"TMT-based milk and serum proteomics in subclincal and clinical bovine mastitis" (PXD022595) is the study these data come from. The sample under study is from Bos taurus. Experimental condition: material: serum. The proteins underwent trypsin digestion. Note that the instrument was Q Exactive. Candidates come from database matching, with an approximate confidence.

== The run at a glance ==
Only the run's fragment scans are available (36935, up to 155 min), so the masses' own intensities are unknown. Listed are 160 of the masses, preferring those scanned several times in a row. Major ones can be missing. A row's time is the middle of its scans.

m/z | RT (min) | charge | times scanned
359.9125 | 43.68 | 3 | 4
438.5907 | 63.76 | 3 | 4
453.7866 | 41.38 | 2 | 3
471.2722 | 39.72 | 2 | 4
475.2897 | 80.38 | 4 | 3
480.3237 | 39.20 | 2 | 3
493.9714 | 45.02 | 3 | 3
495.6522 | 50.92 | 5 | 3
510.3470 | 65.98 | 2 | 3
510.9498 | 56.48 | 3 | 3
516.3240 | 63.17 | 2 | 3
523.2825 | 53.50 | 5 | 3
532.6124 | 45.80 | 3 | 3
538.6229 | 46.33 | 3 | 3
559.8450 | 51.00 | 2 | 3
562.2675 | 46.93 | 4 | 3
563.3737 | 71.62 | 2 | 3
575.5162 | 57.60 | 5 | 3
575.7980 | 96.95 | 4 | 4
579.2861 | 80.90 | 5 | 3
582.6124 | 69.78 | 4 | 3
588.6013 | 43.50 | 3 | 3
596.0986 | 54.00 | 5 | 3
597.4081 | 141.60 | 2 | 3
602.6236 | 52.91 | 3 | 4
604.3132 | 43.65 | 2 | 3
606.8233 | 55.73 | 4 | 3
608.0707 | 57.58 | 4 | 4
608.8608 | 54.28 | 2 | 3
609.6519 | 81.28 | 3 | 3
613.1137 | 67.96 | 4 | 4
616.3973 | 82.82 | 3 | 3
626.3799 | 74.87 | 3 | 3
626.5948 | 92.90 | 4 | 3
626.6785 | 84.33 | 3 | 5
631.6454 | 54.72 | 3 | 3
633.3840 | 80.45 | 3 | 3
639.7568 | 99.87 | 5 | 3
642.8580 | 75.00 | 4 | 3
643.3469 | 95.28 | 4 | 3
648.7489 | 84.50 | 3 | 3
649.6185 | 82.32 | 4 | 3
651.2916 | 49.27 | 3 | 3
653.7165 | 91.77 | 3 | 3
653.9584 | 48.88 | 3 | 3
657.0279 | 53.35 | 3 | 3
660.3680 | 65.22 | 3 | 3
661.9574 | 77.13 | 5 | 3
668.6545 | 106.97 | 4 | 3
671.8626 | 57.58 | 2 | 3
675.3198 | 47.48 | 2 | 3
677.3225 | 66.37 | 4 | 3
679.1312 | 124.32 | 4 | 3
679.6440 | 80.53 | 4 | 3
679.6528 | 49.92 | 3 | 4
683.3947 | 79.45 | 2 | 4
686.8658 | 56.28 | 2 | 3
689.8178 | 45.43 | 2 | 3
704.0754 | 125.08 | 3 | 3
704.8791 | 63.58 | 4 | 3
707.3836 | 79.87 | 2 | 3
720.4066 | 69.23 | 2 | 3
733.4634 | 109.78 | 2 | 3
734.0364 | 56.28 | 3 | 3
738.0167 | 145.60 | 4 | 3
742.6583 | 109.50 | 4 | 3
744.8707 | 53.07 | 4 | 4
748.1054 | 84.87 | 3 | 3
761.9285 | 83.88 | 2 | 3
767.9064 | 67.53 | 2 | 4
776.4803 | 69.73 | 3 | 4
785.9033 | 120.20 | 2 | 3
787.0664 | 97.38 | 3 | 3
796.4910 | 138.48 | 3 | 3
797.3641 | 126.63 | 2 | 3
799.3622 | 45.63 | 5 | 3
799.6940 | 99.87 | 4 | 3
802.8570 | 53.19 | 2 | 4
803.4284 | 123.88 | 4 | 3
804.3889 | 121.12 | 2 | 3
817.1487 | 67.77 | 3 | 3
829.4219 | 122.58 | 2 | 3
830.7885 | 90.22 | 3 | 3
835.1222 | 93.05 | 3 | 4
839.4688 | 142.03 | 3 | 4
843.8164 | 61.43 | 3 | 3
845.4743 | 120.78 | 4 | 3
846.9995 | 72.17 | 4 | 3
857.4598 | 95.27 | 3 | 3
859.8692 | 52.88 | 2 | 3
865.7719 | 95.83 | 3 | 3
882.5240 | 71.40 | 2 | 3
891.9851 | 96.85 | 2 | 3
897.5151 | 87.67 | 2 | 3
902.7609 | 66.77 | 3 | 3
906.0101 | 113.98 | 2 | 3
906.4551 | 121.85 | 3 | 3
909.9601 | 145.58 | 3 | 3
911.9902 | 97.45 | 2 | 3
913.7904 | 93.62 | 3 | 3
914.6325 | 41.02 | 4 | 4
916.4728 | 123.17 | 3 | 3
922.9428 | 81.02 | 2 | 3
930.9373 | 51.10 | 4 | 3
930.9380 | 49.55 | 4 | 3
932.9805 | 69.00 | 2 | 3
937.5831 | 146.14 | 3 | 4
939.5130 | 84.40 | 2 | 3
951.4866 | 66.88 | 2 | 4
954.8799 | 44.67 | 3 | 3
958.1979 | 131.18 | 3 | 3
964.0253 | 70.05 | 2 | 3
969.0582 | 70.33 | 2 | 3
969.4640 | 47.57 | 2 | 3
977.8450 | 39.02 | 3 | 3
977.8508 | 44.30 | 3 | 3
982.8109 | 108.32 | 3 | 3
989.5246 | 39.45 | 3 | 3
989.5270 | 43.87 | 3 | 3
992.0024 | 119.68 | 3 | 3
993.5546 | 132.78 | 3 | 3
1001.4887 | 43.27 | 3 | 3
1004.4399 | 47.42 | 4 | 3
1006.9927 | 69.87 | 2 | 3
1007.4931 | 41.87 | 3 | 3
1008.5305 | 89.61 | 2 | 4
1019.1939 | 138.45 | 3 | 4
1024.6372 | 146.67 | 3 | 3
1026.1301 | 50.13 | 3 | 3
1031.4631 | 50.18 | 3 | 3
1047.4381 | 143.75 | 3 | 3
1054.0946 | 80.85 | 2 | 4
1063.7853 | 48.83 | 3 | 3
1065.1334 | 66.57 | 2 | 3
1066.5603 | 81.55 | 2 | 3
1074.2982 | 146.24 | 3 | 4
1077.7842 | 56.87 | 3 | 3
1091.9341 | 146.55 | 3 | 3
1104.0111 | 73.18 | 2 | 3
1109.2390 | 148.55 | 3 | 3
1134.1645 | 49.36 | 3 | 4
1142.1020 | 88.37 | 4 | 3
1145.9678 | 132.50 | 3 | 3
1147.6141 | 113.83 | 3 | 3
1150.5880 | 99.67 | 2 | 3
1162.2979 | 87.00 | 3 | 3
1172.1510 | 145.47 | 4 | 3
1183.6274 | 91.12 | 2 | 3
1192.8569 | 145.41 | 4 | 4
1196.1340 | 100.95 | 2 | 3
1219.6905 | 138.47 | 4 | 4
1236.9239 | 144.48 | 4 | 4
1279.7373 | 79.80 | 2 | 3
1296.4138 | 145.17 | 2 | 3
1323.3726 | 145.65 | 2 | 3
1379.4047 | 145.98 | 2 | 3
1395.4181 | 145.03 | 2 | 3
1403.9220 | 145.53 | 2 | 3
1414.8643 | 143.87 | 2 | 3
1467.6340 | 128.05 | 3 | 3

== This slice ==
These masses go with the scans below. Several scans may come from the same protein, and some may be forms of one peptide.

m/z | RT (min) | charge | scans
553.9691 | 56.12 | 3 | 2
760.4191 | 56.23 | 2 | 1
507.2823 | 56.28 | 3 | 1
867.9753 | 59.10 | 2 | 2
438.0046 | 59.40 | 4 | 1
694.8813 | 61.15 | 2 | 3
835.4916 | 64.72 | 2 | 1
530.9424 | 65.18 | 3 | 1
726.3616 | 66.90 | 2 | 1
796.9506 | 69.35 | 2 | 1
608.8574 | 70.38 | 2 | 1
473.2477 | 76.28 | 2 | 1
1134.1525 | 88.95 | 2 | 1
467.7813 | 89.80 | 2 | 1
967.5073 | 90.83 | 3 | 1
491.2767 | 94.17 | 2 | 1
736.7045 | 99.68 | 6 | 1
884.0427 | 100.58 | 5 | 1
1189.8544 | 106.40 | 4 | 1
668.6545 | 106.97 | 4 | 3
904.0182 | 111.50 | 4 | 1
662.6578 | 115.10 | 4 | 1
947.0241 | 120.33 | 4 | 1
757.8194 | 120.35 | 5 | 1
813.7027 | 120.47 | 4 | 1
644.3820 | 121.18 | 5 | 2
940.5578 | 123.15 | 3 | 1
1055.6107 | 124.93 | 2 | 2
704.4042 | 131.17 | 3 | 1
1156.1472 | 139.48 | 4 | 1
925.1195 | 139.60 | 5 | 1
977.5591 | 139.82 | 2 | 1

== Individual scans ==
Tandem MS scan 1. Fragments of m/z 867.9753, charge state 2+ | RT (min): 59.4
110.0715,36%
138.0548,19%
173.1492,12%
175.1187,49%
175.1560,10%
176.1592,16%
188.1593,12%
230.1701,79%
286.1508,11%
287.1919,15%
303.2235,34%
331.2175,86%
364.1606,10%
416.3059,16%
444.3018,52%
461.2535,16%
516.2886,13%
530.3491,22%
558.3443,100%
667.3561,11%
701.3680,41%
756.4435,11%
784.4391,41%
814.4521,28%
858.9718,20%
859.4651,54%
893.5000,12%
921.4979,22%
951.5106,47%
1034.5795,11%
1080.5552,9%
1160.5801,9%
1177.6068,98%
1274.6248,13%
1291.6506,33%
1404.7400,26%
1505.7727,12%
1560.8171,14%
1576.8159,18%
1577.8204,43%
Annotation:
110.07	imm(H)
175.12	y1
230.17	intact tag
286.15	y2-NH3
303.22	a1
331.22	b1
364.16	int(PEH)
416.31	a2
444.30	b2
516.29	y5
530.35	a3
558.34	b3
667.36	b11 2+
701.37	y7
756.44	a5
784.44	b5
814.45	y8
858.97	precursor-H2O 2+
859.47	precursor-NH3 2+
893.50	a6
921.50	b6
951.51	y9
1034.58	b7
1080.56	y10
1160.58	y11-NH3
1177.61	y11
1274.62	y12-NH3
1291.65	y12
1404.74	y13
Sequence: [+229.1629]-TLNPEHLGQGGVQR
How sure: near certain

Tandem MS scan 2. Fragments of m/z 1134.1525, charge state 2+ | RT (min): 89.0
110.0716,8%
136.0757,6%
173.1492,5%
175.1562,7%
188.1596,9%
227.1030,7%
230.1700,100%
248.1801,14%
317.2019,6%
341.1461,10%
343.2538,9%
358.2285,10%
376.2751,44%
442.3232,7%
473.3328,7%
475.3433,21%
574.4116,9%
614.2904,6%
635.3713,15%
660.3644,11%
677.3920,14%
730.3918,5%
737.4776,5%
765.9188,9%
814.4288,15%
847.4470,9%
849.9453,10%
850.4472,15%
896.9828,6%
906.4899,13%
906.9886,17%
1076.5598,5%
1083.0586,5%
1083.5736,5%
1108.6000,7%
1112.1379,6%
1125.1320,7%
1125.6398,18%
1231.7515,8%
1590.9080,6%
Annotation:
136.08	imm(Y)
230.17	intact tag
358.23	b1
376.28	y1
475.34	y2
574.41	y3
660.36	b3-NH3
677.39	b3
730.39	b10 2+
737.48	y4
765.92	b11 2+
847.45	b12 2+
896.98	b13 2+
1125.64	precursor-NH3 2+
1590.91	y12
Sequence: [+229.1629]-QYRPPSTWLTAYVVK[+229.1629]
How sure: near certain

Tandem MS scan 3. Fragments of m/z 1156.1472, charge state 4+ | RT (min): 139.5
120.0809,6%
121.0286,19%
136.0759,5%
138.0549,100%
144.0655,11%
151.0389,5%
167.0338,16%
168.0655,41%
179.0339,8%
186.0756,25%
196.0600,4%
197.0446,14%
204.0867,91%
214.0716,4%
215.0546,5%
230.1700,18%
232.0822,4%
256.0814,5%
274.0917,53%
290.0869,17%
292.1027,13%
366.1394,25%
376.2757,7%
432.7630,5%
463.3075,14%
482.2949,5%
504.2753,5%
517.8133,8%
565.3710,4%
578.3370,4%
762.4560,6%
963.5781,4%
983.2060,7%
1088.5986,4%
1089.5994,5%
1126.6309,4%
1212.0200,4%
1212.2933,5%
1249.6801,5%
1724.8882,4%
Annotation:
120.08	imm(F)
136.08	imm(Y)
230.17	intact tag
376.28	y1
463.31	y2
578.34	y3
762.46	y5
1088.60	b25 3+
1249.68	b30 3+
Sequence: [+229.1629]-SSAYAAFQYRPPSTWLTAYVVK[+229.1629]VFALAAN[+0.9840]LIAIDSK[+229.1629]
How sure: long shot
Runners-up: [+229.1629]-SSAYAAFQYRPPSTWLTAYVVK[+229.1629]VFALAANLIAIDSK[+229.1629] selected as M+1 (long shot); [+229.1629]-SSAYAAFQ[+0.9840]YRPPSTWLTAYVVK[+229.1629]VFALAANLIAIDSK[+229.1629] (long shot)

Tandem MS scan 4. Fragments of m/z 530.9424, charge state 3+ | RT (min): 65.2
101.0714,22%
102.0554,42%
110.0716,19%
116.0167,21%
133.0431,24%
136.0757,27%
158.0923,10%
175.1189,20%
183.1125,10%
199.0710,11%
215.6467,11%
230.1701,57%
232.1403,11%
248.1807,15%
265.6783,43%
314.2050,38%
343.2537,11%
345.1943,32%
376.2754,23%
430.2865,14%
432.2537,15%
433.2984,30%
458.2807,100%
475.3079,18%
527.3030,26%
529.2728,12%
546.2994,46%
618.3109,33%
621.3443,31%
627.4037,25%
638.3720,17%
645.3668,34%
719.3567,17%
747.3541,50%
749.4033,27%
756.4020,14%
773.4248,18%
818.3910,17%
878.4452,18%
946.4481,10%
Annotation:
101.07	imm(Q)
102.06	imm(E)
133.04	imm(C(cam))
158.09	y1-NH3
175.12	y1
230.17	intact tag
232.14	y2
345.19	b1
430.29	a2
432.25	y4
458.28	b2
529.27	y5-NH3
546.30	y5
618.31	b3
645.37	y6
719.36	a4
747.35	b4
756.40	y7-NH3
773.42	y7
818.39	b5
946.45	b6
Sequence: [+229.1629]-DIC[+57.0215]EAQVNSLGR
How sure: near certain
Apparently also in the isolation window: [+229.1629]-LDYQESPPGK[+229.1629] (3+), giving y1 376.28, y2 433.30, b3 621.34, y4 627.40, b4 749.40, b5 878.45

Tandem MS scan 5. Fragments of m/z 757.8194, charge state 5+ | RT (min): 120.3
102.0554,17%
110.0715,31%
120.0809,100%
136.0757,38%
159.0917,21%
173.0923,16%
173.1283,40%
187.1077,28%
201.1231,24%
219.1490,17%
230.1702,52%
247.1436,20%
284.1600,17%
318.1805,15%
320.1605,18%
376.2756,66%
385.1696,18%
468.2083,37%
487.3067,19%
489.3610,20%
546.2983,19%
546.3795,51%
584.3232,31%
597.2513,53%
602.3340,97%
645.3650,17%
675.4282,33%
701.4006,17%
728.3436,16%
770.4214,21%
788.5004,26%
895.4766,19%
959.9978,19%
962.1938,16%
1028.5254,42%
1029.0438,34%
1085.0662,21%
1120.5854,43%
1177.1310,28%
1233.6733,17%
Annotation:
102.06	a1
110.07	imm(H)
120.08	imm(F)
173.09	int(TA)
173.13	int(SL-CO)
187.11	int(VS)
201.12	int(SL)
219.15	int(FV-CO)
230.17	intact tag
247.14	int(FV)
318.18	int(AFV)
320.16	int(TAF)
487.31	b2
546.30	y5
584.32	b3-H2O
602.33	b3
645.37	y6
701.40	b4
770.42	b5-H2O
895.48	y14 2+
960.00	y15 2+
962.19	y24 3+
1028.53	y16 2+
1085.07	y17 2+
1120.59	y18 2+
1177.13	y19 2+
1233.67	y20 2+
Sequence: EK[+229.1629]DVSLTAFVLIALHEAK[+229.1629]DIC[+57.0215]EAQVNSLGR
How sure: very likely

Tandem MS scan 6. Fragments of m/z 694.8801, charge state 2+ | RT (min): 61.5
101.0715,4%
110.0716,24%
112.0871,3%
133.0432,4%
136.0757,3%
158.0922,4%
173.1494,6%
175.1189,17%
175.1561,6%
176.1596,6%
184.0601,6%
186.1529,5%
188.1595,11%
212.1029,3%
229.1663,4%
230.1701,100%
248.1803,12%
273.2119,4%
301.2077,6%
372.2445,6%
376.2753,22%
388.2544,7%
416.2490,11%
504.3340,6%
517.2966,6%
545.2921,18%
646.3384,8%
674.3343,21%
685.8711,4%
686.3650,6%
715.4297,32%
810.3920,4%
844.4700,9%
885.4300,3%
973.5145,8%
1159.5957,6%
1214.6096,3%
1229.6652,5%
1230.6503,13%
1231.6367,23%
Annotation:
101.07	imm(Q)
230.17	intact tag
376.28	y1
388.25	a1
416.25	b1
504.33	y2
517.30	a2
545.29	b2
646.34	a3
674.33	b3
685.87	precursor-H2O 2+
686.37	precursor-NH3 2+
715.43	y4
844.47	y5
885.43	b5
973.51	y6
Sequence: [+229.1629]-WEEPNQK[+229.1629]
How sure: near certain

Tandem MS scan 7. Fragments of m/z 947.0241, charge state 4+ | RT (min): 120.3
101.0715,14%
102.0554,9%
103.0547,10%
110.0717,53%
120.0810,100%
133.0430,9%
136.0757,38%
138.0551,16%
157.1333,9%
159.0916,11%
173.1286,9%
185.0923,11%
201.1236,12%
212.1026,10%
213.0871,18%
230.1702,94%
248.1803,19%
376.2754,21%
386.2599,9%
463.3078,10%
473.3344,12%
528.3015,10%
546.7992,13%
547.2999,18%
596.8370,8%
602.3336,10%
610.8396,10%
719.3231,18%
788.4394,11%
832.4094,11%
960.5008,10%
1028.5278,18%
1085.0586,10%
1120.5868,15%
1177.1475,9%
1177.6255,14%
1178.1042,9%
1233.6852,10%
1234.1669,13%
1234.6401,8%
The same neutral mass as scan 5, at another charge and at about the same time. Recurring here: that scan's b3, y16 2+, y17 2+, y18 2+, y19 2+ and y20 2+.
Annotation:
101.07	imm(Q)
102.06	a1
110.07	imm(H)
120.08	imm(F)
133.04	imm(C(cam))
230.17	intact tag
528.30	b8-H2O 2+
602.33	b3
610.84	b9 2+
788.44	b5
1028.53	y16 2+
1085.06	y17 2+
1120.59	y18 2+
1177.15	y19 2+
1233.69	y20 2+
Sequence: EK[+229.1629]DVSLTAFVLIALHEAK[+229.1629]DIC[+57.0215]EAQVNSLGR
How sure: very likely

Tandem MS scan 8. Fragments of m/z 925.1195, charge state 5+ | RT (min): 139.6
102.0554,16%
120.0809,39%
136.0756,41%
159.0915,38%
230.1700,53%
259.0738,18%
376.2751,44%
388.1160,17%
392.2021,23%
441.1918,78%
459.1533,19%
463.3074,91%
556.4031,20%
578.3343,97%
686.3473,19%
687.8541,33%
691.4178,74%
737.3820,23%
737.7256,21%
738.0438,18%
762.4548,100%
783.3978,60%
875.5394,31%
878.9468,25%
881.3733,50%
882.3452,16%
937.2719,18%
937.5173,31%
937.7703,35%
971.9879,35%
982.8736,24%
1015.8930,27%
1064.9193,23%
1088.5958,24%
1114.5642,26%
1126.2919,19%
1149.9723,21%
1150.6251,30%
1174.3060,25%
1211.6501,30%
Annotation:
120.08	imm(F)
136.08	imm(Y)
159.09	imm(W)
230.17	intact tag
376.28	y1
463.31	y2
556.40	int(VVK[+229.1629])
578.33	y3
686.35	int(PSTWLT)
687.85	b10 2+
691.42	y4
762.45	y5
875.54	y6
878.95	b14 2+
971.99	b15 2+
982.87	b22 3+
1015.89	b23 3+
1064.92	b24 3+
1088.60	b25 3+
1114.56	b18 2+
1126.29	b26 3+
1149.97	b27 3+
Sequence: [+229.1629]-SSAYAAFQYRPPSTWLTAYVVK[+229.1629]VFALAAN[+0.9840]LIAIDSK[+229.1629]
How sure: toss-up
Runners-up: [+229.1629]-SSAYAAFQYRPPSTWLTAYVVK[+229.1629]VFALAANLIAIDSK[+229.1629] selected as M+1 (long shot)

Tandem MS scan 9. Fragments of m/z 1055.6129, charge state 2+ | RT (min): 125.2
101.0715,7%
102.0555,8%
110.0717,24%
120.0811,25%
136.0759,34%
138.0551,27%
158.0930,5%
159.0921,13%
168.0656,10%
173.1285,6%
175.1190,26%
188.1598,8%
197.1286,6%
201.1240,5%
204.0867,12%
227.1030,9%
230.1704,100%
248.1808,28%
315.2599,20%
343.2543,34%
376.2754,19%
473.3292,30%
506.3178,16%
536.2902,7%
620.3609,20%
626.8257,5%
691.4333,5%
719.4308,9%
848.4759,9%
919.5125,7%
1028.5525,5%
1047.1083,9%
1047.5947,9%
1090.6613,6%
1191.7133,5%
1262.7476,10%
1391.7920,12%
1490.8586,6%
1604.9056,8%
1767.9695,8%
Annotation:
102.06	imm(E)
136.08	imm(Y)
158.09	y1-NH3
175.12	y1
230.17	intact tag
315.26	a1
343.25	b1
506.32	b2
620.36	b3
691.43	a4
719.43	b4
848.48	b5
919.51	b6
1090.66	y10
1191.71	y11
1262.75	y12
1391.79	y13
1490.86	y14
1604.91	y15
1767.97	y16
Sequence: [+229.1629]-LYNVEATSYALLALLAR
How sure: near certain

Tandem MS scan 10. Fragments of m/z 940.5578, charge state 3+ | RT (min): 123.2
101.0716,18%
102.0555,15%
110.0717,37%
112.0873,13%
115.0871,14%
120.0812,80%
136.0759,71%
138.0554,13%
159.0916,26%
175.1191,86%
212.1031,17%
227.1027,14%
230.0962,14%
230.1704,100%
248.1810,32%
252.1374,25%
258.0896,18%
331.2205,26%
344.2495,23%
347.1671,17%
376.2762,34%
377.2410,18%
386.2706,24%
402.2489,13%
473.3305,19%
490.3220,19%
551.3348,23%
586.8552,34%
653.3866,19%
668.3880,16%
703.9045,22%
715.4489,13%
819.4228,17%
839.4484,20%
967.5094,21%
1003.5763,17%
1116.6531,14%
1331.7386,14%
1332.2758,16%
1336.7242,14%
Annotation:
102.06	imm(E)
112.09	imm(R-NH3)
136.08	imm(Y)
175.12	y1
230.10	y4-NH3 2+
230.17	intact tag
347.17	y3
386.27	b1
551.33	b8 2+
586.86	b9 2+
668.39	b10 2+
703.90	b11 2+
1003.58	y7
1116.65	y8
Sequence: [+229.1629]-RPYTVAIAAYALALLGK[+229.1629]LEGDR
How sure: very likely

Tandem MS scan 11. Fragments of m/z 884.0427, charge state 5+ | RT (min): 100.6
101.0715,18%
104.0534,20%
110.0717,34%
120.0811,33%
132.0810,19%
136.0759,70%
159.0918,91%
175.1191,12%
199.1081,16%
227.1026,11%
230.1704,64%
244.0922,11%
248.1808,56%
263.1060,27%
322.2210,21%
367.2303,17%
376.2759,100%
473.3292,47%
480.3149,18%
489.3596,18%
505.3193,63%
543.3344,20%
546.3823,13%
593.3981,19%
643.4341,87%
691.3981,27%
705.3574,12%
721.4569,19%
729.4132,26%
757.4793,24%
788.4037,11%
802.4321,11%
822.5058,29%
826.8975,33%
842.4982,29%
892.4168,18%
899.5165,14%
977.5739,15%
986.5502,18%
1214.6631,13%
Annotation:
101.07	imm(Q)
104.05	imm(M)
110.07	imm(H)
136.08	imm(Y)
159.09	imm(W)
199.11	int(TP)
230.17	intact tag
244.09	int(QN[+0.9840])
367.23	b1
376.28	y1
480.31	b2
505.32	y2
593.40	b3
691.40	y3
705.36	b11 2+
721.46	b4
802.43	y4-NH3
822.51	b5
826.90	b13 2+
892.42	b14 2+
Sequence: [+229.1629]-HLIQTPSGC[+57.0215]GEQN[+0.9840]MIGMTPTVIAVHYLDSTDQWEK[+229.1629]
How sure: likely
Runners-up: [+229.1629]-HLIQTPSGC[+57.0215]GEQ[+0.9840]NMIGMTPTVIAVHYLDSTDQWEK[+229.1629] (long shot)

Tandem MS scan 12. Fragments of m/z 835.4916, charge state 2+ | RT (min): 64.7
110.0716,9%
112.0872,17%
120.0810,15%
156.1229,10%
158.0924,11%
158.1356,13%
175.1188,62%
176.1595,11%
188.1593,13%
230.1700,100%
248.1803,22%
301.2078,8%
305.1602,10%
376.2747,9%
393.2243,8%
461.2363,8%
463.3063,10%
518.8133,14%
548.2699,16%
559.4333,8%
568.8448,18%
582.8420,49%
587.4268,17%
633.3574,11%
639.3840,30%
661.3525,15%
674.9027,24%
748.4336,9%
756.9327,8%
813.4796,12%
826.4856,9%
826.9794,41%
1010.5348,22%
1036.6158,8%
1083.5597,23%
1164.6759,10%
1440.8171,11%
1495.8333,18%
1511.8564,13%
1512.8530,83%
Annotation:
112.09	imm(R-NH3)
120.08	imm(F)
158.09	y1-NH3
175.12	y1
230.17	intact tag
305.16	y2-NH3
393.22	y3
518.81	b5 2+
559.43	a1
582.84	b6 2+
587.43	b1
639.38	b7 2+
674.90	b8 2+
748.43	b9 2+
826.49	precursor-H2O 2+
826.98	precursor-NH3 2+
1036.62	b5
1083.56	y9
1164.68	b6
Sequence: [+229.1629]-K[+229.1629]GYTQQLAFR
How sure: near certain

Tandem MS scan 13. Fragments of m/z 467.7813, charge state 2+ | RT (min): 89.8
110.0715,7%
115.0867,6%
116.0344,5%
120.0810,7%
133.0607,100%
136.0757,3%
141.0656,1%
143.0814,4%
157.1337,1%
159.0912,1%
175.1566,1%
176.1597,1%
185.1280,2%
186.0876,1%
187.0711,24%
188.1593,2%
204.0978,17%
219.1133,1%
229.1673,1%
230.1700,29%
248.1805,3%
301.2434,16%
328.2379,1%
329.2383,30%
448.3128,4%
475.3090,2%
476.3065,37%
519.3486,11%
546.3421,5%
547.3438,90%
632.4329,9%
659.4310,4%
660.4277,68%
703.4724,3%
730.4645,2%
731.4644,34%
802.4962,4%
Annotation:
115.09	int(AA-CO)
116.03	y1-NH3
120.08	imm(F)
133.06	y1
143.08	int(AA)
157.13	int(AL-CO)
185.13	int(AL)
186.09	y2-H2O
187.07	y2-NH3
204.10	y2
219.11	int(FA)
230.17	intact tag
301.24	a1
329.24	b1
448.31	a2
476.31	b2
519.35	a3
547.34	b3
632.43	a4
660.43	b4
703.47	a5
731.46	b5
802.50	b6
Sequence: [+229.1629]-VFALAAN
How sure: near certain

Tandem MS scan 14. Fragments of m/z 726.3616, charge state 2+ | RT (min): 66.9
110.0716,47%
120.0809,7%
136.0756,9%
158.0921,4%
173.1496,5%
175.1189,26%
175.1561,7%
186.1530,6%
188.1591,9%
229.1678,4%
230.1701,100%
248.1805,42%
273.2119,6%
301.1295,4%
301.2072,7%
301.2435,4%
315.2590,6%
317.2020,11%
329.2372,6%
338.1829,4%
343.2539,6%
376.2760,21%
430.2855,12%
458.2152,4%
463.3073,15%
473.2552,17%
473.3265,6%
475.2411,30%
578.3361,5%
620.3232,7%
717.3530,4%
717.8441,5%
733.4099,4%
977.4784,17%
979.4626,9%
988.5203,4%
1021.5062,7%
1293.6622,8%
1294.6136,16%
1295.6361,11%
Annotation:
110.07	imm(H)
120.08	imm(F)
136.08	imm(Y)
158.09	y1-NH3
175.12	y1
230.17	intact tag
273.21	a1
301.21	b1
338.18	y2
458.22	y3-NH3
473.26	b3
475.24	y3
620.32	b4
717.35	precursor-H2O 2+
717.84	precursor-NH3 2+
733.41	b5
977.48	b7
979.46	y7
Sequence: [+229.1629]-AGDFLEN[+0.9840]HYR
How sure: near certain

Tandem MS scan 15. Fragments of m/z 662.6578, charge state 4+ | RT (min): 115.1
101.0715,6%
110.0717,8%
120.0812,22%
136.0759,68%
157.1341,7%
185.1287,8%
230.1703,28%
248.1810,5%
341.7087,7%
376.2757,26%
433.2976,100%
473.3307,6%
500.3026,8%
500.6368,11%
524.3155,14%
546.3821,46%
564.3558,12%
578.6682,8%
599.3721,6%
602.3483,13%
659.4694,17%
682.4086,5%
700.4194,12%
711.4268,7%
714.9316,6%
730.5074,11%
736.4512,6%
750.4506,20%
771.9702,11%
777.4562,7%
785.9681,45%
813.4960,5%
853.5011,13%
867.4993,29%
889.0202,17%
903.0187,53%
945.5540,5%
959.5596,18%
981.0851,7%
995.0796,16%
Annotation:
136.08	imm(Y)
157.13	int(AI-CO)
185.13	int(AI)
230.17	intact tag
376.28	y1
433.30	y2
500.64	b11 3+
524.32	b12 3+
546.38	y3
578.67	b13 3+
602.35	b14 3+
659.47	y4
714.93	b10 2+
730.51	y5
750.45	b11 2+
777.46	b12-NH3 2+
785.97	b12 2+
867.50	b13 2+
903.02	b14 2+
959.56	b15 2+
995.08	b16 2+
Sequence: [+229.1629]-ELRRPYTVAIAAYALALLGK[+229.1629]
How sure: near certain

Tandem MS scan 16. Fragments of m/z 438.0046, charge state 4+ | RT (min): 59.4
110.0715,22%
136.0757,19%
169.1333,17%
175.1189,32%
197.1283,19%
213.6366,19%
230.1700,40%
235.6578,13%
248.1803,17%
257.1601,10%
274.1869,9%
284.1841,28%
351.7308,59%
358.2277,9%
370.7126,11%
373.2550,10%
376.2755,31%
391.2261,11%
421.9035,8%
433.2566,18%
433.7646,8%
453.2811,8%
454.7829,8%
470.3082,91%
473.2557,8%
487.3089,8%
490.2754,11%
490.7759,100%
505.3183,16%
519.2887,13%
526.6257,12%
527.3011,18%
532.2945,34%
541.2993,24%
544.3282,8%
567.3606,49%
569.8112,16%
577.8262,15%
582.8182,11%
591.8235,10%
Annotation:
136.08	imm(Y)
169.13	int(PV-CO)
175.12	y1
197.13	int(PV)
230.17	intact tag
235.66	y4 2+
257.16	y2-NH3
274.19	y2
284.18	y5 2+
351.73	b2 2+
373.26	y3
453.28	y4-NH3
470.31	y4
490.78	b4 2+
532.29	b5-H2O 2+
541.30	b5 2+
567.36	y5
582.82	b6-H2O 2+
591.82	b6 2+
Sequence: [+229.1629]-K[+229.1629]DYDTTPPVVR
How sure: near certain

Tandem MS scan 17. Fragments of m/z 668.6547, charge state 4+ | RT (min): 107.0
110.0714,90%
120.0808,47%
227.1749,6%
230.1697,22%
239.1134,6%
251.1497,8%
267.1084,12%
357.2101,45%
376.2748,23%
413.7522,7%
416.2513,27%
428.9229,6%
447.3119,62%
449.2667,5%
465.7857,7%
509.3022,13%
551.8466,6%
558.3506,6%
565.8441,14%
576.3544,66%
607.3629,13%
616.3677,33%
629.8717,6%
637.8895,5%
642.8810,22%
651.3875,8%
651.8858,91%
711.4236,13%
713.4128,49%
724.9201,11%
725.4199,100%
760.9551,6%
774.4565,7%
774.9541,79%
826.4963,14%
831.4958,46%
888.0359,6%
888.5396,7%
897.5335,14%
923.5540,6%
Annotation:
110.07	imm(H)
120.08	imm(F)
227.17	int(LI)
230.17	intact tag
239.11	int(HE-CO)
251.15	int(LH)
267.11	int(HE)
357.21	y4 2+
376.27	y1
413.75	y5 2+
416.25	b3 2+
447.31	y2
449.27	y6 2+
465.79	b4 2+
509.30	b5 2+
565.84	b6 2+
576.35	y3
607.36	b7-H2O 2+
616.37	b7 2+
642.88	b8-H2O 2+
651.89	b8 2+
713.41	y4
725.42	b9 2+
774.95	b10 2+
826.50	y5
831.50	b3
888.04	b12 2+
888.54	b12 2+ isotope
897.53	y6
923.55	b13 2+
Sequence: [+229.1629]-EK[+229.1629]DVSLTAFVLIALHEAK[+229.1629]
How sure: near certain

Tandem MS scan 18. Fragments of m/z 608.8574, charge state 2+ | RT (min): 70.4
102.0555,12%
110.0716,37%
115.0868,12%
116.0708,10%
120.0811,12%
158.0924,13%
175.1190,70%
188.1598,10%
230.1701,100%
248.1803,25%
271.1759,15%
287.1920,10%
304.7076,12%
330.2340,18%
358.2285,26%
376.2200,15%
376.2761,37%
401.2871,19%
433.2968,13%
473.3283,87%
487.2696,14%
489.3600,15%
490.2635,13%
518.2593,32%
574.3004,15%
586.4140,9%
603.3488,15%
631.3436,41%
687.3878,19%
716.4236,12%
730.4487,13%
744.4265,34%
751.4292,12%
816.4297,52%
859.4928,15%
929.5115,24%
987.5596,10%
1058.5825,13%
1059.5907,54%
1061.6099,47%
Annotation:
102.06	imm(E)
158.09	y1-NH3
175.12	y1
230.17	intact tag
271.18	y2-NH3
330.23	a1
358.23	b1
401.29	y3
487.27	b2
574.30	b3
687.39	b4
730.45	y6
816.43	b5
859.49	y7
929.51	b6
Sequence: [+229.1629]-QESLELIR
How sure: near certain
Apparently also in the isolation window: [+229.1629]-GAC[+57.0215]LLPK[+229.1629] (2+), giving y1 376.28, y2 473.33, b3 518.26, y3 586.41, b4 631.34, b5 744.43

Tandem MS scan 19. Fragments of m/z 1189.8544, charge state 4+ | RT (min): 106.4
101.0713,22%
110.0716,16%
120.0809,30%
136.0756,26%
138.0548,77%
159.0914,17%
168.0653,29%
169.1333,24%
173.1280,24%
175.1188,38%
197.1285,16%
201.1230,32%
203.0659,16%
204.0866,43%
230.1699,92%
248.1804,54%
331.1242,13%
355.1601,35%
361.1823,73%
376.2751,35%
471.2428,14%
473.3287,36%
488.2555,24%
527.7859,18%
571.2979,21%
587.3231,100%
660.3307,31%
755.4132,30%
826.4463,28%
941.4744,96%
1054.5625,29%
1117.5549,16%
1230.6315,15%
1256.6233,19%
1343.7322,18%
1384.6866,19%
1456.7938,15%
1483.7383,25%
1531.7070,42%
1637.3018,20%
Annotation:
101.07	imm(Q)
169.13	int(VP-CO)
173.13	int(LS-CO)
175.12	y1
197.13	int(VP)
201.12	int(LS)
203.07	int(SD)
230.17	intact tag
331.12	int(SDQ)
355.16	int(PAAD)
361.18	y3
488.26	b2
587.32	b3
660.33	y6
755.41	b5
826.45	b6
941.47	b7
1054.56	b8
1256.62	b10
1384.69	b11
1483.74	b12
1531.71	y14
Sequence: [+229.1629]-EEVPAADLSDQVPDTESETK[+229.1629]ILLQGTPVAQMTEDAIDGER
How sure: very likely

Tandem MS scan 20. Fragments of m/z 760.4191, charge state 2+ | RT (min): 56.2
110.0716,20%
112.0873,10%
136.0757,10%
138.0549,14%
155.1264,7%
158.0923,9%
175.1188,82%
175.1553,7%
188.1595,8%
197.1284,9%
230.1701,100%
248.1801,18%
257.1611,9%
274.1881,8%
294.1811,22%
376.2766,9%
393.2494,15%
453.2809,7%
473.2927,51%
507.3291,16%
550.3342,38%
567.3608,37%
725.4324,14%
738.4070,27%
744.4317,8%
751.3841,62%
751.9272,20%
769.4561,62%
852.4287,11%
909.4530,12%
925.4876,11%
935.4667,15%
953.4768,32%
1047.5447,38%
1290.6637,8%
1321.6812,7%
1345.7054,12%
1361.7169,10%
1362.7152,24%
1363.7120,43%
Against scan 16, the neutral mass is about 229.17 Da lighter. Recurring here: that scan's y1, y2 and y5.
Annotation:
112.09	imm(R-NH3)
136.08	imm(Y)
158.09	y1-NH3
175.12	y1
197.13	int(PV)
230.17	intact tag
257.16	y2-NH3
274.19	y2
294.18	int(PPV)
393.25	int(PPVV)
453.28	y4-NH3
473.29	b2
550.33	y5-NH3
567.36	y5
751.38	b4
769.46	y7
852.43	b5
925.49	a6
935.47	b6-H2O
953.48	b6
1047.54	y9
Sequence: [+229.1629]-KDYDTTPPVVR
How sure: likely
Runners-up: K[+229.1629]DYDTTPPVVR (long shot)

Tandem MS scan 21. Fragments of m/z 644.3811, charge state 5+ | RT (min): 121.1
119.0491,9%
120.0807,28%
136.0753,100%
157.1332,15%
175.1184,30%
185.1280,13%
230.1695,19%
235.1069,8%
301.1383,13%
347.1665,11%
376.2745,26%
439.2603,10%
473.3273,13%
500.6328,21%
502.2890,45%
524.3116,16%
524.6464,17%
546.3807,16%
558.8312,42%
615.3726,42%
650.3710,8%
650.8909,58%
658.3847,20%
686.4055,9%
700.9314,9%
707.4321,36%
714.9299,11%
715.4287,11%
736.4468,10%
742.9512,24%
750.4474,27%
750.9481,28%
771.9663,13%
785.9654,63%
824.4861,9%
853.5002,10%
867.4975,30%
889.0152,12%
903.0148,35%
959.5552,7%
Relative to scan 10, this peptide measures about 398.22 Da heavier. Shared peaks include scan 10's y1 and y3. Moved by the same mass, divided by the ion's charge: scan 10's b8 2+ to 750.45 (b11 2+ here), b9 2+ to 785.97 (b12 2+ here), b10 2+ to 867.50 (b13 2+ here), b11 2+ to 903.01 (b14 2+ here).
Annotation:
136.08	imm(Y)
157.13	int(AI-CO)
175.12	y1
185.13	int(AI)
230.17	intact tag
235.11	int(AY)
347.17	y3
439.26	b9 3+
500.63	b11 3+
502.29	y7 2+
524.31	b12 3+
524.65	b12 3+ isotope
558.83	y8 2+
615.37	y9 2+
650.89	y10 2+
658.38	b9 2+
707.43	y11 2+
714.93	b10 2+
715.43	b10 2+ isotope
742.95	y12 2+
750.45	b11 2+
750.95	b11 2+ isotope
785.97	b12 2+
824.49	y13 2+
867.50	b13 2+
903.01	b14 2+
959.56	b15 2+
Sequence: [+229.1629]-ELRRPYTVAIAAYALALLGK[+229.1629]LEGDR
How sure: near certain

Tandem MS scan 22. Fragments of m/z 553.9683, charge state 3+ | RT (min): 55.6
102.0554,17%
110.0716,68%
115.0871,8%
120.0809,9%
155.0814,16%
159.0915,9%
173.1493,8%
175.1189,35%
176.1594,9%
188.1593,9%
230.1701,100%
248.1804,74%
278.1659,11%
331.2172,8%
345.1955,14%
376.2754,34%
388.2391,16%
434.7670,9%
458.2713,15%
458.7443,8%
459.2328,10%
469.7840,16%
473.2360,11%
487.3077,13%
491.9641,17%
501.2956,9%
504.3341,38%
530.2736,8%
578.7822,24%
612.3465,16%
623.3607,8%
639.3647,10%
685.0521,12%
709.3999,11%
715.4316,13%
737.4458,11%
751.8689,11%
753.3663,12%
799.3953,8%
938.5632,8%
Against scan 6, this peptide measures about 271.14 Da heavier. The peaks in common include that scan's y1, y2 and y4.
Annotation:
102.06	imm(E)
159.09	imm(W)
230.17	intact tag
345.20	b1
376.28	y1
473.24	b5 2+
487.31	y2-NH3
501.30	b2
504.33	y2
578.78	b7 2+
715.43	y4
799.40	b4-NH3
Sequence: [+229.1629]-N[+0.9840]RWEEPNQK[+229.1629]
How sure: near certain

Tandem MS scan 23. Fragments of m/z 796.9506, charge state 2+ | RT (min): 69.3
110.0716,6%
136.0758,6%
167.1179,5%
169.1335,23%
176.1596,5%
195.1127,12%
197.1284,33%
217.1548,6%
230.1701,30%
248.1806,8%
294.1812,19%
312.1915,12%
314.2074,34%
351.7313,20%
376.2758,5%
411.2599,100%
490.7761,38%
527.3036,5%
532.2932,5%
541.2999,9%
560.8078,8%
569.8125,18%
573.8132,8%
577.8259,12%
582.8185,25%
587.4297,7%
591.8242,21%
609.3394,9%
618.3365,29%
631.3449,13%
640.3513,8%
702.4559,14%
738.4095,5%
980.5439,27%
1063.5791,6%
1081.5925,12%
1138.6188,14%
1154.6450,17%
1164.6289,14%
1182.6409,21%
Compared with scan 16, the neutral mass is about 156.10 Da lighter. The peaks in common include scan 16's b5 2+ and b6 2+. Shifted by that mass: that scan's y3 to 217.15 (y2 here), y4 to 314.21 (y3 here), y5 to 411.26 (y4 here).
Annotation:
136.08	imm(Y)
167.12	int(PP-CO)
169.13	int(PV-CO)
195.11	int(PP)
197.13	int(PV)
217.15	y2
230.17	intact tag
294.18	int(PPV)
314.21	y3
411.26	y4
532.29	b5-H2O 2+
541.30	b5 2+
582.82	b6-H2O 2+
587.43	b1
591.82	b6 2+
631.34	b7-H2O 2+
640.35	b7 2+
702.46	b2
738.41	b9 2+
980.54	b4
1063.58	b5-H2O
1081.59	b5
1154.65	a6
1164.63	b6-H2O
1182.64	b6
Sequence: [+229.1629]-K[+229.1629]DYDTTPPVV
How sure: near certain

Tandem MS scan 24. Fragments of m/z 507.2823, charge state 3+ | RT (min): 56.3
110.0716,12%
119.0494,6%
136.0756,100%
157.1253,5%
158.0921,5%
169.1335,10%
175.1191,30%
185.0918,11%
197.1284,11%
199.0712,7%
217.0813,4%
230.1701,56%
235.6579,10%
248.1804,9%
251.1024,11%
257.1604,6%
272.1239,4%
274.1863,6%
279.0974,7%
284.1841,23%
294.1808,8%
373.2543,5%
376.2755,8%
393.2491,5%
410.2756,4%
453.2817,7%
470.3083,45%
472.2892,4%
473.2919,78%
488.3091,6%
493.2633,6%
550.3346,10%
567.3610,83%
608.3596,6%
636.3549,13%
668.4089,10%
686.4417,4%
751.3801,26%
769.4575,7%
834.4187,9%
Against scan 16, the neutral mass is about 229.16 Da lighter. Recurring here: that scan's y1, y2, y3, y4, y4 2+, y5 and y5 2+.
Annotation:
136.08	imm(Y)
158.09	y1-NH3
169.13	int(PV-CO)
175.12	y1
197.13	int(PV)
199.07	int(DT-H2O)
217.08	int(DT)
230.17	intact tag
235.66	y4 2+
251.10	int(DY-CO)
257.16	y2-NH3
274.19	y2
279.10	int(DY)
284.18	y5 2+
294.18	int(PPV)
373.25	y3
393.25	int(PPVV)
453.28	y4-NH3
470.31	y4
473.29	b2
550.33	y5-NH3
567.36	y5
608.36	a3
636.35	b3
668.41	y6
751.38	b4
769.46	y7
834.42	b5-H2O
Sequence: K[+229.1629]DYDTTPPVVR
How sure: very likely

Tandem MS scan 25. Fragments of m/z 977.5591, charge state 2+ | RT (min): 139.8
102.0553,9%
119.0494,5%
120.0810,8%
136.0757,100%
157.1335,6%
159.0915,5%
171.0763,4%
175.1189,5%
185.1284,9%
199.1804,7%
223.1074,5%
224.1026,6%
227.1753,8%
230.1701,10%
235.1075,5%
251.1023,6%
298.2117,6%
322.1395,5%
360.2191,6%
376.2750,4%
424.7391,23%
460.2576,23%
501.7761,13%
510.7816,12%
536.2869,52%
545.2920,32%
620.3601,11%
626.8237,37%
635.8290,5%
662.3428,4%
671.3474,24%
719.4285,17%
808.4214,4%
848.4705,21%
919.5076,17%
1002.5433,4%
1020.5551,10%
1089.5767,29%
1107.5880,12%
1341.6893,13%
Against scan 9, the neutral mass is about 156.11 Da lighter. Shared peaks include that scan's b3, b4, b5 and b6.
Annotation:
102.06	imm(E)
136.08	imm(Y)
185.13	y2-H2O
199.18	int(LL-CO)
223.11	int(SY-CO)
227.18	int(LL)
230.17	intact tag
235.11	int(YA)
251.10	int(SY)
298.21	y3-H2O
322.14	int(SYA)
620.36	b3
719.43	b4
848.47	b5
919.51	b6
1002.54	b7-H2O
1020.56	b7
1089.58	b8-H2O
1107.59	b8
1341.69	b10
Sequence: [+229.1629]-LYNVEATSYALLALLA
How sure: very likely

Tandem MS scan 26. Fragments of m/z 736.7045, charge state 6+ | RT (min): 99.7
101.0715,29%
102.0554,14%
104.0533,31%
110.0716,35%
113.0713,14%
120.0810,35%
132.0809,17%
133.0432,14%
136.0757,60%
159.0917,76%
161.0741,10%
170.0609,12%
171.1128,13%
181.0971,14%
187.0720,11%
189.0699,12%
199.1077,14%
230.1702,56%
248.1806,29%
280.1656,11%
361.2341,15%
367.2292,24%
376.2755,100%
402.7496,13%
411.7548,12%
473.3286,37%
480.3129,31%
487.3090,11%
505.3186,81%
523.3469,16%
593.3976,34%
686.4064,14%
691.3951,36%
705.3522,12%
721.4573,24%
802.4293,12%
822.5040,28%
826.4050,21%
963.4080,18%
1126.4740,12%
Annotation:
101.07	imm(Q)
102.06	imm(E)
104.05	imm(M)
110.07	imm(H)
133.04	imm(C(cam))
136.08	imm(Y)
159.09	imm(W)
161.07	int(GM-CO)
171.11	int(IG)
181.10	int(TP-H2O)
187.07	int(GE)
189.07	int(GM)
199.11	int(TP)
230.17	intact tag
361.23	b4 2+
367.23	b1
376.28	y1
402.75	b5-H2O 2+
411.75	b5 2+
480.31	b2
487.31	y2-H2O
505.32	y2
593.40	b3
691.40	y3
705.35	b11 2+
721.46	b4
802.43	y4-NH3
822.50	b5
826.41	b13 2+
Sequence: [+229.1629]-HLIQTPSGC[+57.0215]GEQNMIGMTPTVIAVHYLDSTDQWEK[+229.1629]
How sure: very likely

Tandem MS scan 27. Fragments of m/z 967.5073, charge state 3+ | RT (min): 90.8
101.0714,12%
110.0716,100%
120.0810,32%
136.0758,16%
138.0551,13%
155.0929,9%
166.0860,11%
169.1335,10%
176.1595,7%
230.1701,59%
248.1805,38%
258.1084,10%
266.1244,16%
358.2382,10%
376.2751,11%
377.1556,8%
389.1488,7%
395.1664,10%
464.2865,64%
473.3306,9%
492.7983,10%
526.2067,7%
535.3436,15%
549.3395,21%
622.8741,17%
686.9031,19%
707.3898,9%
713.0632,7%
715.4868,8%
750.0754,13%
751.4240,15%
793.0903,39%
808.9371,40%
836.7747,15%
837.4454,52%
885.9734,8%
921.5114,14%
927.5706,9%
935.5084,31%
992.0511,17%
Annotation:
101.07	imm(Q)
110.07	imm(H)
120.08	imm(F)
166.09	y1
230.17	intact tag
258.11	int(QE)
266.12	int(HQ)
377.16	int(HQE-H2O)
389.15	int(QEM)
395.17	int(HQE)
464.29	b4 2+
492.80	b5 2+
526.21	int(HQEM)
549.34	b6 2+
622.87	b7 2+
686.90	b8 2+
715.49	b2
751.42	b9 2+
808.94	b10 2+
837.45	b11 2+
885.97	b12 2+
927.57	b4
935.51	b13 2+
992.05	b14 2+
Sequence: [+229.1629]-QK[+229.1629]PDGIFQEDGPVIHQEMIGGF
How sure: near certain

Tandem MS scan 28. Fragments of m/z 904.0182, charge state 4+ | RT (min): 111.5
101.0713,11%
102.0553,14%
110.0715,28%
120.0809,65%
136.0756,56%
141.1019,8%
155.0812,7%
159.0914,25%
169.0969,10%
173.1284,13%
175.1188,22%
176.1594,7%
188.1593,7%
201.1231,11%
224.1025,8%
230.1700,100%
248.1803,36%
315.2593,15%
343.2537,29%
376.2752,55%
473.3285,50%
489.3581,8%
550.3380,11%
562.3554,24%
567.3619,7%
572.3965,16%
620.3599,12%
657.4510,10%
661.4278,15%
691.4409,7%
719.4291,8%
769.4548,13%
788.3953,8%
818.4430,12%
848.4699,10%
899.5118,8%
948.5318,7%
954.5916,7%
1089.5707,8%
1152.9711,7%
Annotation:
102.06	imm(E)
136.08	imm(Y)
175.12	y1
230.17	intact tag
315.26	a1
343.25	b1
550.34	y5-NH3
567.36	y5
620.36	b3
719.43	b4
769.45	y7
848.47	b5
1089.57	b8-H2O
Sequence: [+229.1629]-LYNVEATSYALLALLARK[+229.1629]DYDTTPPVVR selected as M+2
How sure: very likely

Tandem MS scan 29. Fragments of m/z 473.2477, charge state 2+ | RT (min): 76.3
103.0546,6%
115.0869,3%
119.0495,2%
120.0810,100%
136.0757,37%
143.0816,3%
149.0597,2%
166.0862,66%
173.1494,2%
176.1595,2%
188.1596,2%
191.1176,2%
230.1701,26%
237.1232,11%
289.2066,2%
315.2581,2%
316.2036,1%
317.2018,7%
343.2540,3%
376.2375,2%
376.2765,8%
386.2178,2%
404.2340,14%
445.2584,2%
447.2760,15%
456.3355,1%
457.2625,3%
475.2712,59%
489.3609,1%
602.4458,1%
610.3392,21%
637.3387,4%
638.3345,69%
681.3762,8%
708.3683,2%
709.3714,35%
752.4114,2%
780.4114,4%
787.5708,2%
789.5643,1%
Annotation:
115.09	int(AA-CO)
120.08	imm(F)
136.08	imm(Y)
143.08	int(AA)
166.09	y1
230.17	intact tag
237.12	y2
289.21	a1
317.20	b1
376.24	a2
404.23	b2
447.28	a3
457.26	b3-H2O
475.27	b3
610.34	a4
638.33	b4
681.38	a5
709.37	b5
752.41	a6
780.41	b6
Sequence: [+229.1629]-SSAYAAF
How sure: near certain

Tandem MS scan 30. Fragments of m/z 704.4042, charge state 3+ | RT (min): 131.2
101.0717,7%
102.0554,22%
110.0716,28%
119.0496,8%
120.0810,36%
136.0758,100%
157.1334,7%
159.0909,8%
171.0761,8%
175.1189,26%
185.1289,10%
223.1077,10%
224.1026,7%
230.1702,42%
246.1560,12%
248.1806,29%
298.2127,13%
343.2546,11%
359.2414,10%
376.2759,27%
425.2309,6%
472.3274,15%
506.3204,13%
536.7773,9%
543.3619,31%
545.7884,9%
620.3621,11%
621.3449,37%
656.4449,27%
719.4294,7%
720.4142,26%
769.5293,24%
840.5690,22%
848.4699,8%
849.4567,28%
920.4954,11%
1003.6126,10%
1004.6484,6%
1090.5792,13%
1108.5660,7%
Compared with scan 9, this peptide measures about 0.98 Da heavier. Shared peaks include that scan's b1, b2 and y1. Shifted by that mass: scan 9's b3 to 621.34, b4 to 720.41, b5 to 849.46, b6 to 920.50.
Annotation:
102.06	imm(E)
136.08	imm(Y)
157.13	int(AL-CO)
175.12	y1
185.13	int(AL)
230.17	intact tag
246.16	y2
298.21	int(ALL)
343.25	b1
359.24	y3
472.33	y4
506.32	b2
543.36	y5
621.34	b3
656.44	y6
720.41	b4
769.53	y7
840.57	y8
849.46	b5
920.50	b6
1108.57	b8
Sequence: [+229.1629]-LYN[+0.9840]VEATSYALLALLAR
How sure: near certain

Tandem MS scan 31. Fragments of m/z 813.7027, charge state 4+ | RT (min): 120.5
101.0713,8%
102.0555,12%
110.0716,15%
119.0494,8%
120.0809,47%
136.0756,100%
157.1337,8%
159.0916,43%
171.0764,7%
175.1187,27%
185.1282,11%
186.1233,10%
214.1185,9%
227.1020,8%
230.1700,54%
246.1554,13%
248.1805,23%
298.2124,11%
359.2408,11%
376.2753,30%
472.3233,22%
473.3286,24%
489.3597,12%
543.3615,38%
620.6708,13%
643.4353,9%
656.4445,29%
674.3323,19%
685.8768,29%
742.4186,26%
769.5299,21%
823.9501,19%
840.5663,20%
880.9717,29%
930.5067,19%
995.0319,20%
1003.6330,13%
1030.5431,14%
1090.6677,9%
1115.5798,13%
Annotation:
101.07	imm(Q)
102.06	imm(E)
136.08	imm(Y)
157.13	int(AL-CO)
159.09	imm(W)
175.12	y1
185.13	int(AL)
186.12	int(NV-CO)
214.12	int(NV)
227.10	int(EP)
230.17	intact tag
246.16	y2
298.21	int(ALL)
359.24	y3
472.32	y4
543.36	y5
656.44	y6
674.33	b3
685.88	b7 2+
742.42	b8 2+
769.53	y7
823.95	b9 2+
840.57	y8
880.97	b10 2+
930.51	b11 2+
995.03	b12 2+
1003.63	y9
1030.54	b13 2+
1090.67	y10
1115.58	b15-H2O 2+
Sequence: [+229.1629]-WEEPNQK[+229.1629]LYNVEATSYALLALLAR selected as M+1
How sure: near certain

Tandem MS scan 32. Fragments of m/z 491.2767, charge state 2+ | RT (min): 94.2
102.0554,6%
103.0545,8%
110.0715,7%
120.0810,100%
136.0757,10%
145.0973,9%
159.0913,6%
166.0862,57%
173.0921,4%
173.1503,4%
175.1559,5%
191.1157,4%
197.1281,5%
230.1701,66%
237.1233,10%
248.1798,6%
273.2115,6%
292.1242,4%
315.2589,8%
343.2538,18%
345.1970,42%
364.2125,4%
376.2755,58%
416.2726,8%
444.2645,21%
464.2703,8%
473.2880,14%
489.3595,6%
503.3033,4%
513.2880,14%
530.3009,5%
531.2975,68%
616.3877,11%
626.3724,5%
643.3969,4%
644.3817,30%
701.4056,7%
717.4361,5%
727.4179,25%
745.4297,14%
Annotation:
120.08	imm(F)
145.10	int(TA-CO)
166.09	y1
173.09	int(TA)
230.17	intact tag
237.12	y2
345.20	b1
416.27	a2
444.26	b2
503.30	a3
513.29	b3-H2O
531.30	b3
616.39	a4
626.37	b4-H2O
644.38	b4
717.44	a5
727.42	b5-H2O
745.43	b5
Sequence: [+229.1629]-DVSLTAF
How sure: near certain

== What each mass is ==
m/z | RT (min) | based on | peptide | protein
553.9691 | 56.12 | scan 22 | [+229.1629]-N[+0.9840]RWEEPNQK[+229.1629] | C3
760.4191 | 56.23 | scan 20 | [+229.1629]-KDYDTTPPVVR (site uncertain) | C3
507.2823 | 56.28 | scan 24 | K[+229.1629]DYDTTPPVVR | C3
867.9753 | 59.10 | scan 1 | [+229.1629]-TLNPEHLGQGGVQR | C3
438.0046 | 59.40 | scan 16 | [+229.1629]-K[+229.1629]DYDTTPPVVR | C3
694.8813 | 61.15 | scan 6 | [+229.1629]-WEEPNQK[+229.1629] | C3
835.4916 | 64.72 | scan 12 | [+229.1629]-K[+229.1629]GYTQQLAFR | C3
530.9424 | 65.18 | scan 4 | [+229.1629]-DIC[+57.0215]EAQVNSLGR | C3
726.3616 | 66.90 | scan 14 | [+229.1629]-AGDFLEN[+0.9840]HYR | C3
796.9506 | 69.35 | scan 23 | [+229.1629]-K[+229.1629]DYDTTPPVV | C3
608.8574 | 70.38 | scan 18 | [+229.1629]-QESLELIR | C3
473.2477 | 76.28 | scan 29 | [+229.1629]-SSAYAAF | C3
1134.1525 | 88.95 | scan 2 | [+229.1629]-QYRPPSTWLTAYVVK[+229.1629] | C3
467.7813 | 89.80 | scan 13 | [+229.1629]-VFALAAN | C3
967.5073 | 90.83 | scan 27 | [+229.1629]-QK[+229.1629]PDGIFQEDGPVIHQEMIGGF | C3
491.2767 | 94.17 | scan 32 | [+229.1629]-DVSLTAF | C3
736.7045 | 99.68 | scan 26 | [+229.1629]-HLIQTPSGC[+57.0215]GEQNMIGMTPTVIAVHYLDSTDQWEK[+229.1629] | C3
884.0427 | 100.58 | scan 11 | [+229.1629]-HLIQTPSGC[+57.0215]GEQN[+0.9840]MIGMTPTVIAVHYLDSTDQWEK[+229.1629] (site uncertain) | C3
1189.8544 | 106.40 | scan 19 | [+229.1629]-EEVPAADLSDQVPDTESETK[+229.1629]ILLQGTPVAQMTEDAIDGER | C3
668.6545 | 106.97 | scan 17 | [+229.1629]-EK[+229.1629]DVSLTAFVLIALHEAK[+229.1629] | C3
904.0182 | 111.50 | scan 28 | [+229.1629]-LYNVEATSYALLALLARK[+229.1629]DYDTTPPVVR selected as M+2 | C3
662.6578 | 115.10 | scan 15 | [+229.1629]-ELRRPYTVAIAAYALALLGK[+229.1629] | C3
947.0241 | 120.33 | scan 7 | EK[+229.1629]DVSLTAFVLIALHEAK[+229.1629]DIC[+57.0215]EAQVNSLGR | C3
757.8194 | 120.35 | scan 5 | EK[+229.1629]DVSLTAFVLIALHEAK[+229.1629]DIC[+57.0215]EAQVNSLGR | C3
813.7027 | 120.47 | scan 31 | [+229.1629]-WEEPNQK[+229.1629]LYNVEATSYALLALLAR selected as M+1 | C3
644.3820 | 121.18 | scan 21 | [+229.1629]-ELRRPYTVAIAAYALALLGK[+229.1629]LEGDR | C3
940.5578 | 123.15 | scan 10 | [+229.1629]-RPYTVAIAAYALALLGK[+229.1629]LEGDR | C3
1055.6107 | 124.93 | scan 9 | [+229.1629]-LYNVEATSYALLALLAR | C3
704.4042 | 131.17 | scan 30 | [+229.1629]-LYN[+0.9840]VEATSYALLALLAR | C3
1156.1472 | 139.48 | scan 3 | [+229.1629]-SSAYAAFQYRPPSTWLTAYVVK[+229.1629]VFALAAN[+0.9840]LIAIDSK[+229.1629] (only a guess) | C3, if the peptide is right
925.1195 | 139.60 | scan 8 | [+229.1629]-SSAYAAFQYRPPSTWLTAYVVK[+229.1629]VFALAAN[+0.9840]LIAIDSK[+229.1629] (uncertain) | C3
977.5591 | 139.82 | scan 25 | [+229.1629]-LYNVEATSYALLALLA | C3

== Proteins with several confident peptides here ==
- Scans 1, 2, 4, 5, 6, 7, 8, 9, 10, 11, 12, 13, 14, 15, 16, 17, 18, 19, 20, 21, 22, 23, 24, 25, 26, 27, 28, 29, 30, 31 and 32: 26 peptides of Complement C3 (C3, Q2UVX4). These scans cover residues 945-998, 1001-1035, 1042-1059, 1062-1097, 1111-1132, 1137-1166, 1171-1205 and 1217-1253 of its 1661 residues. Scan 3 may belong here too.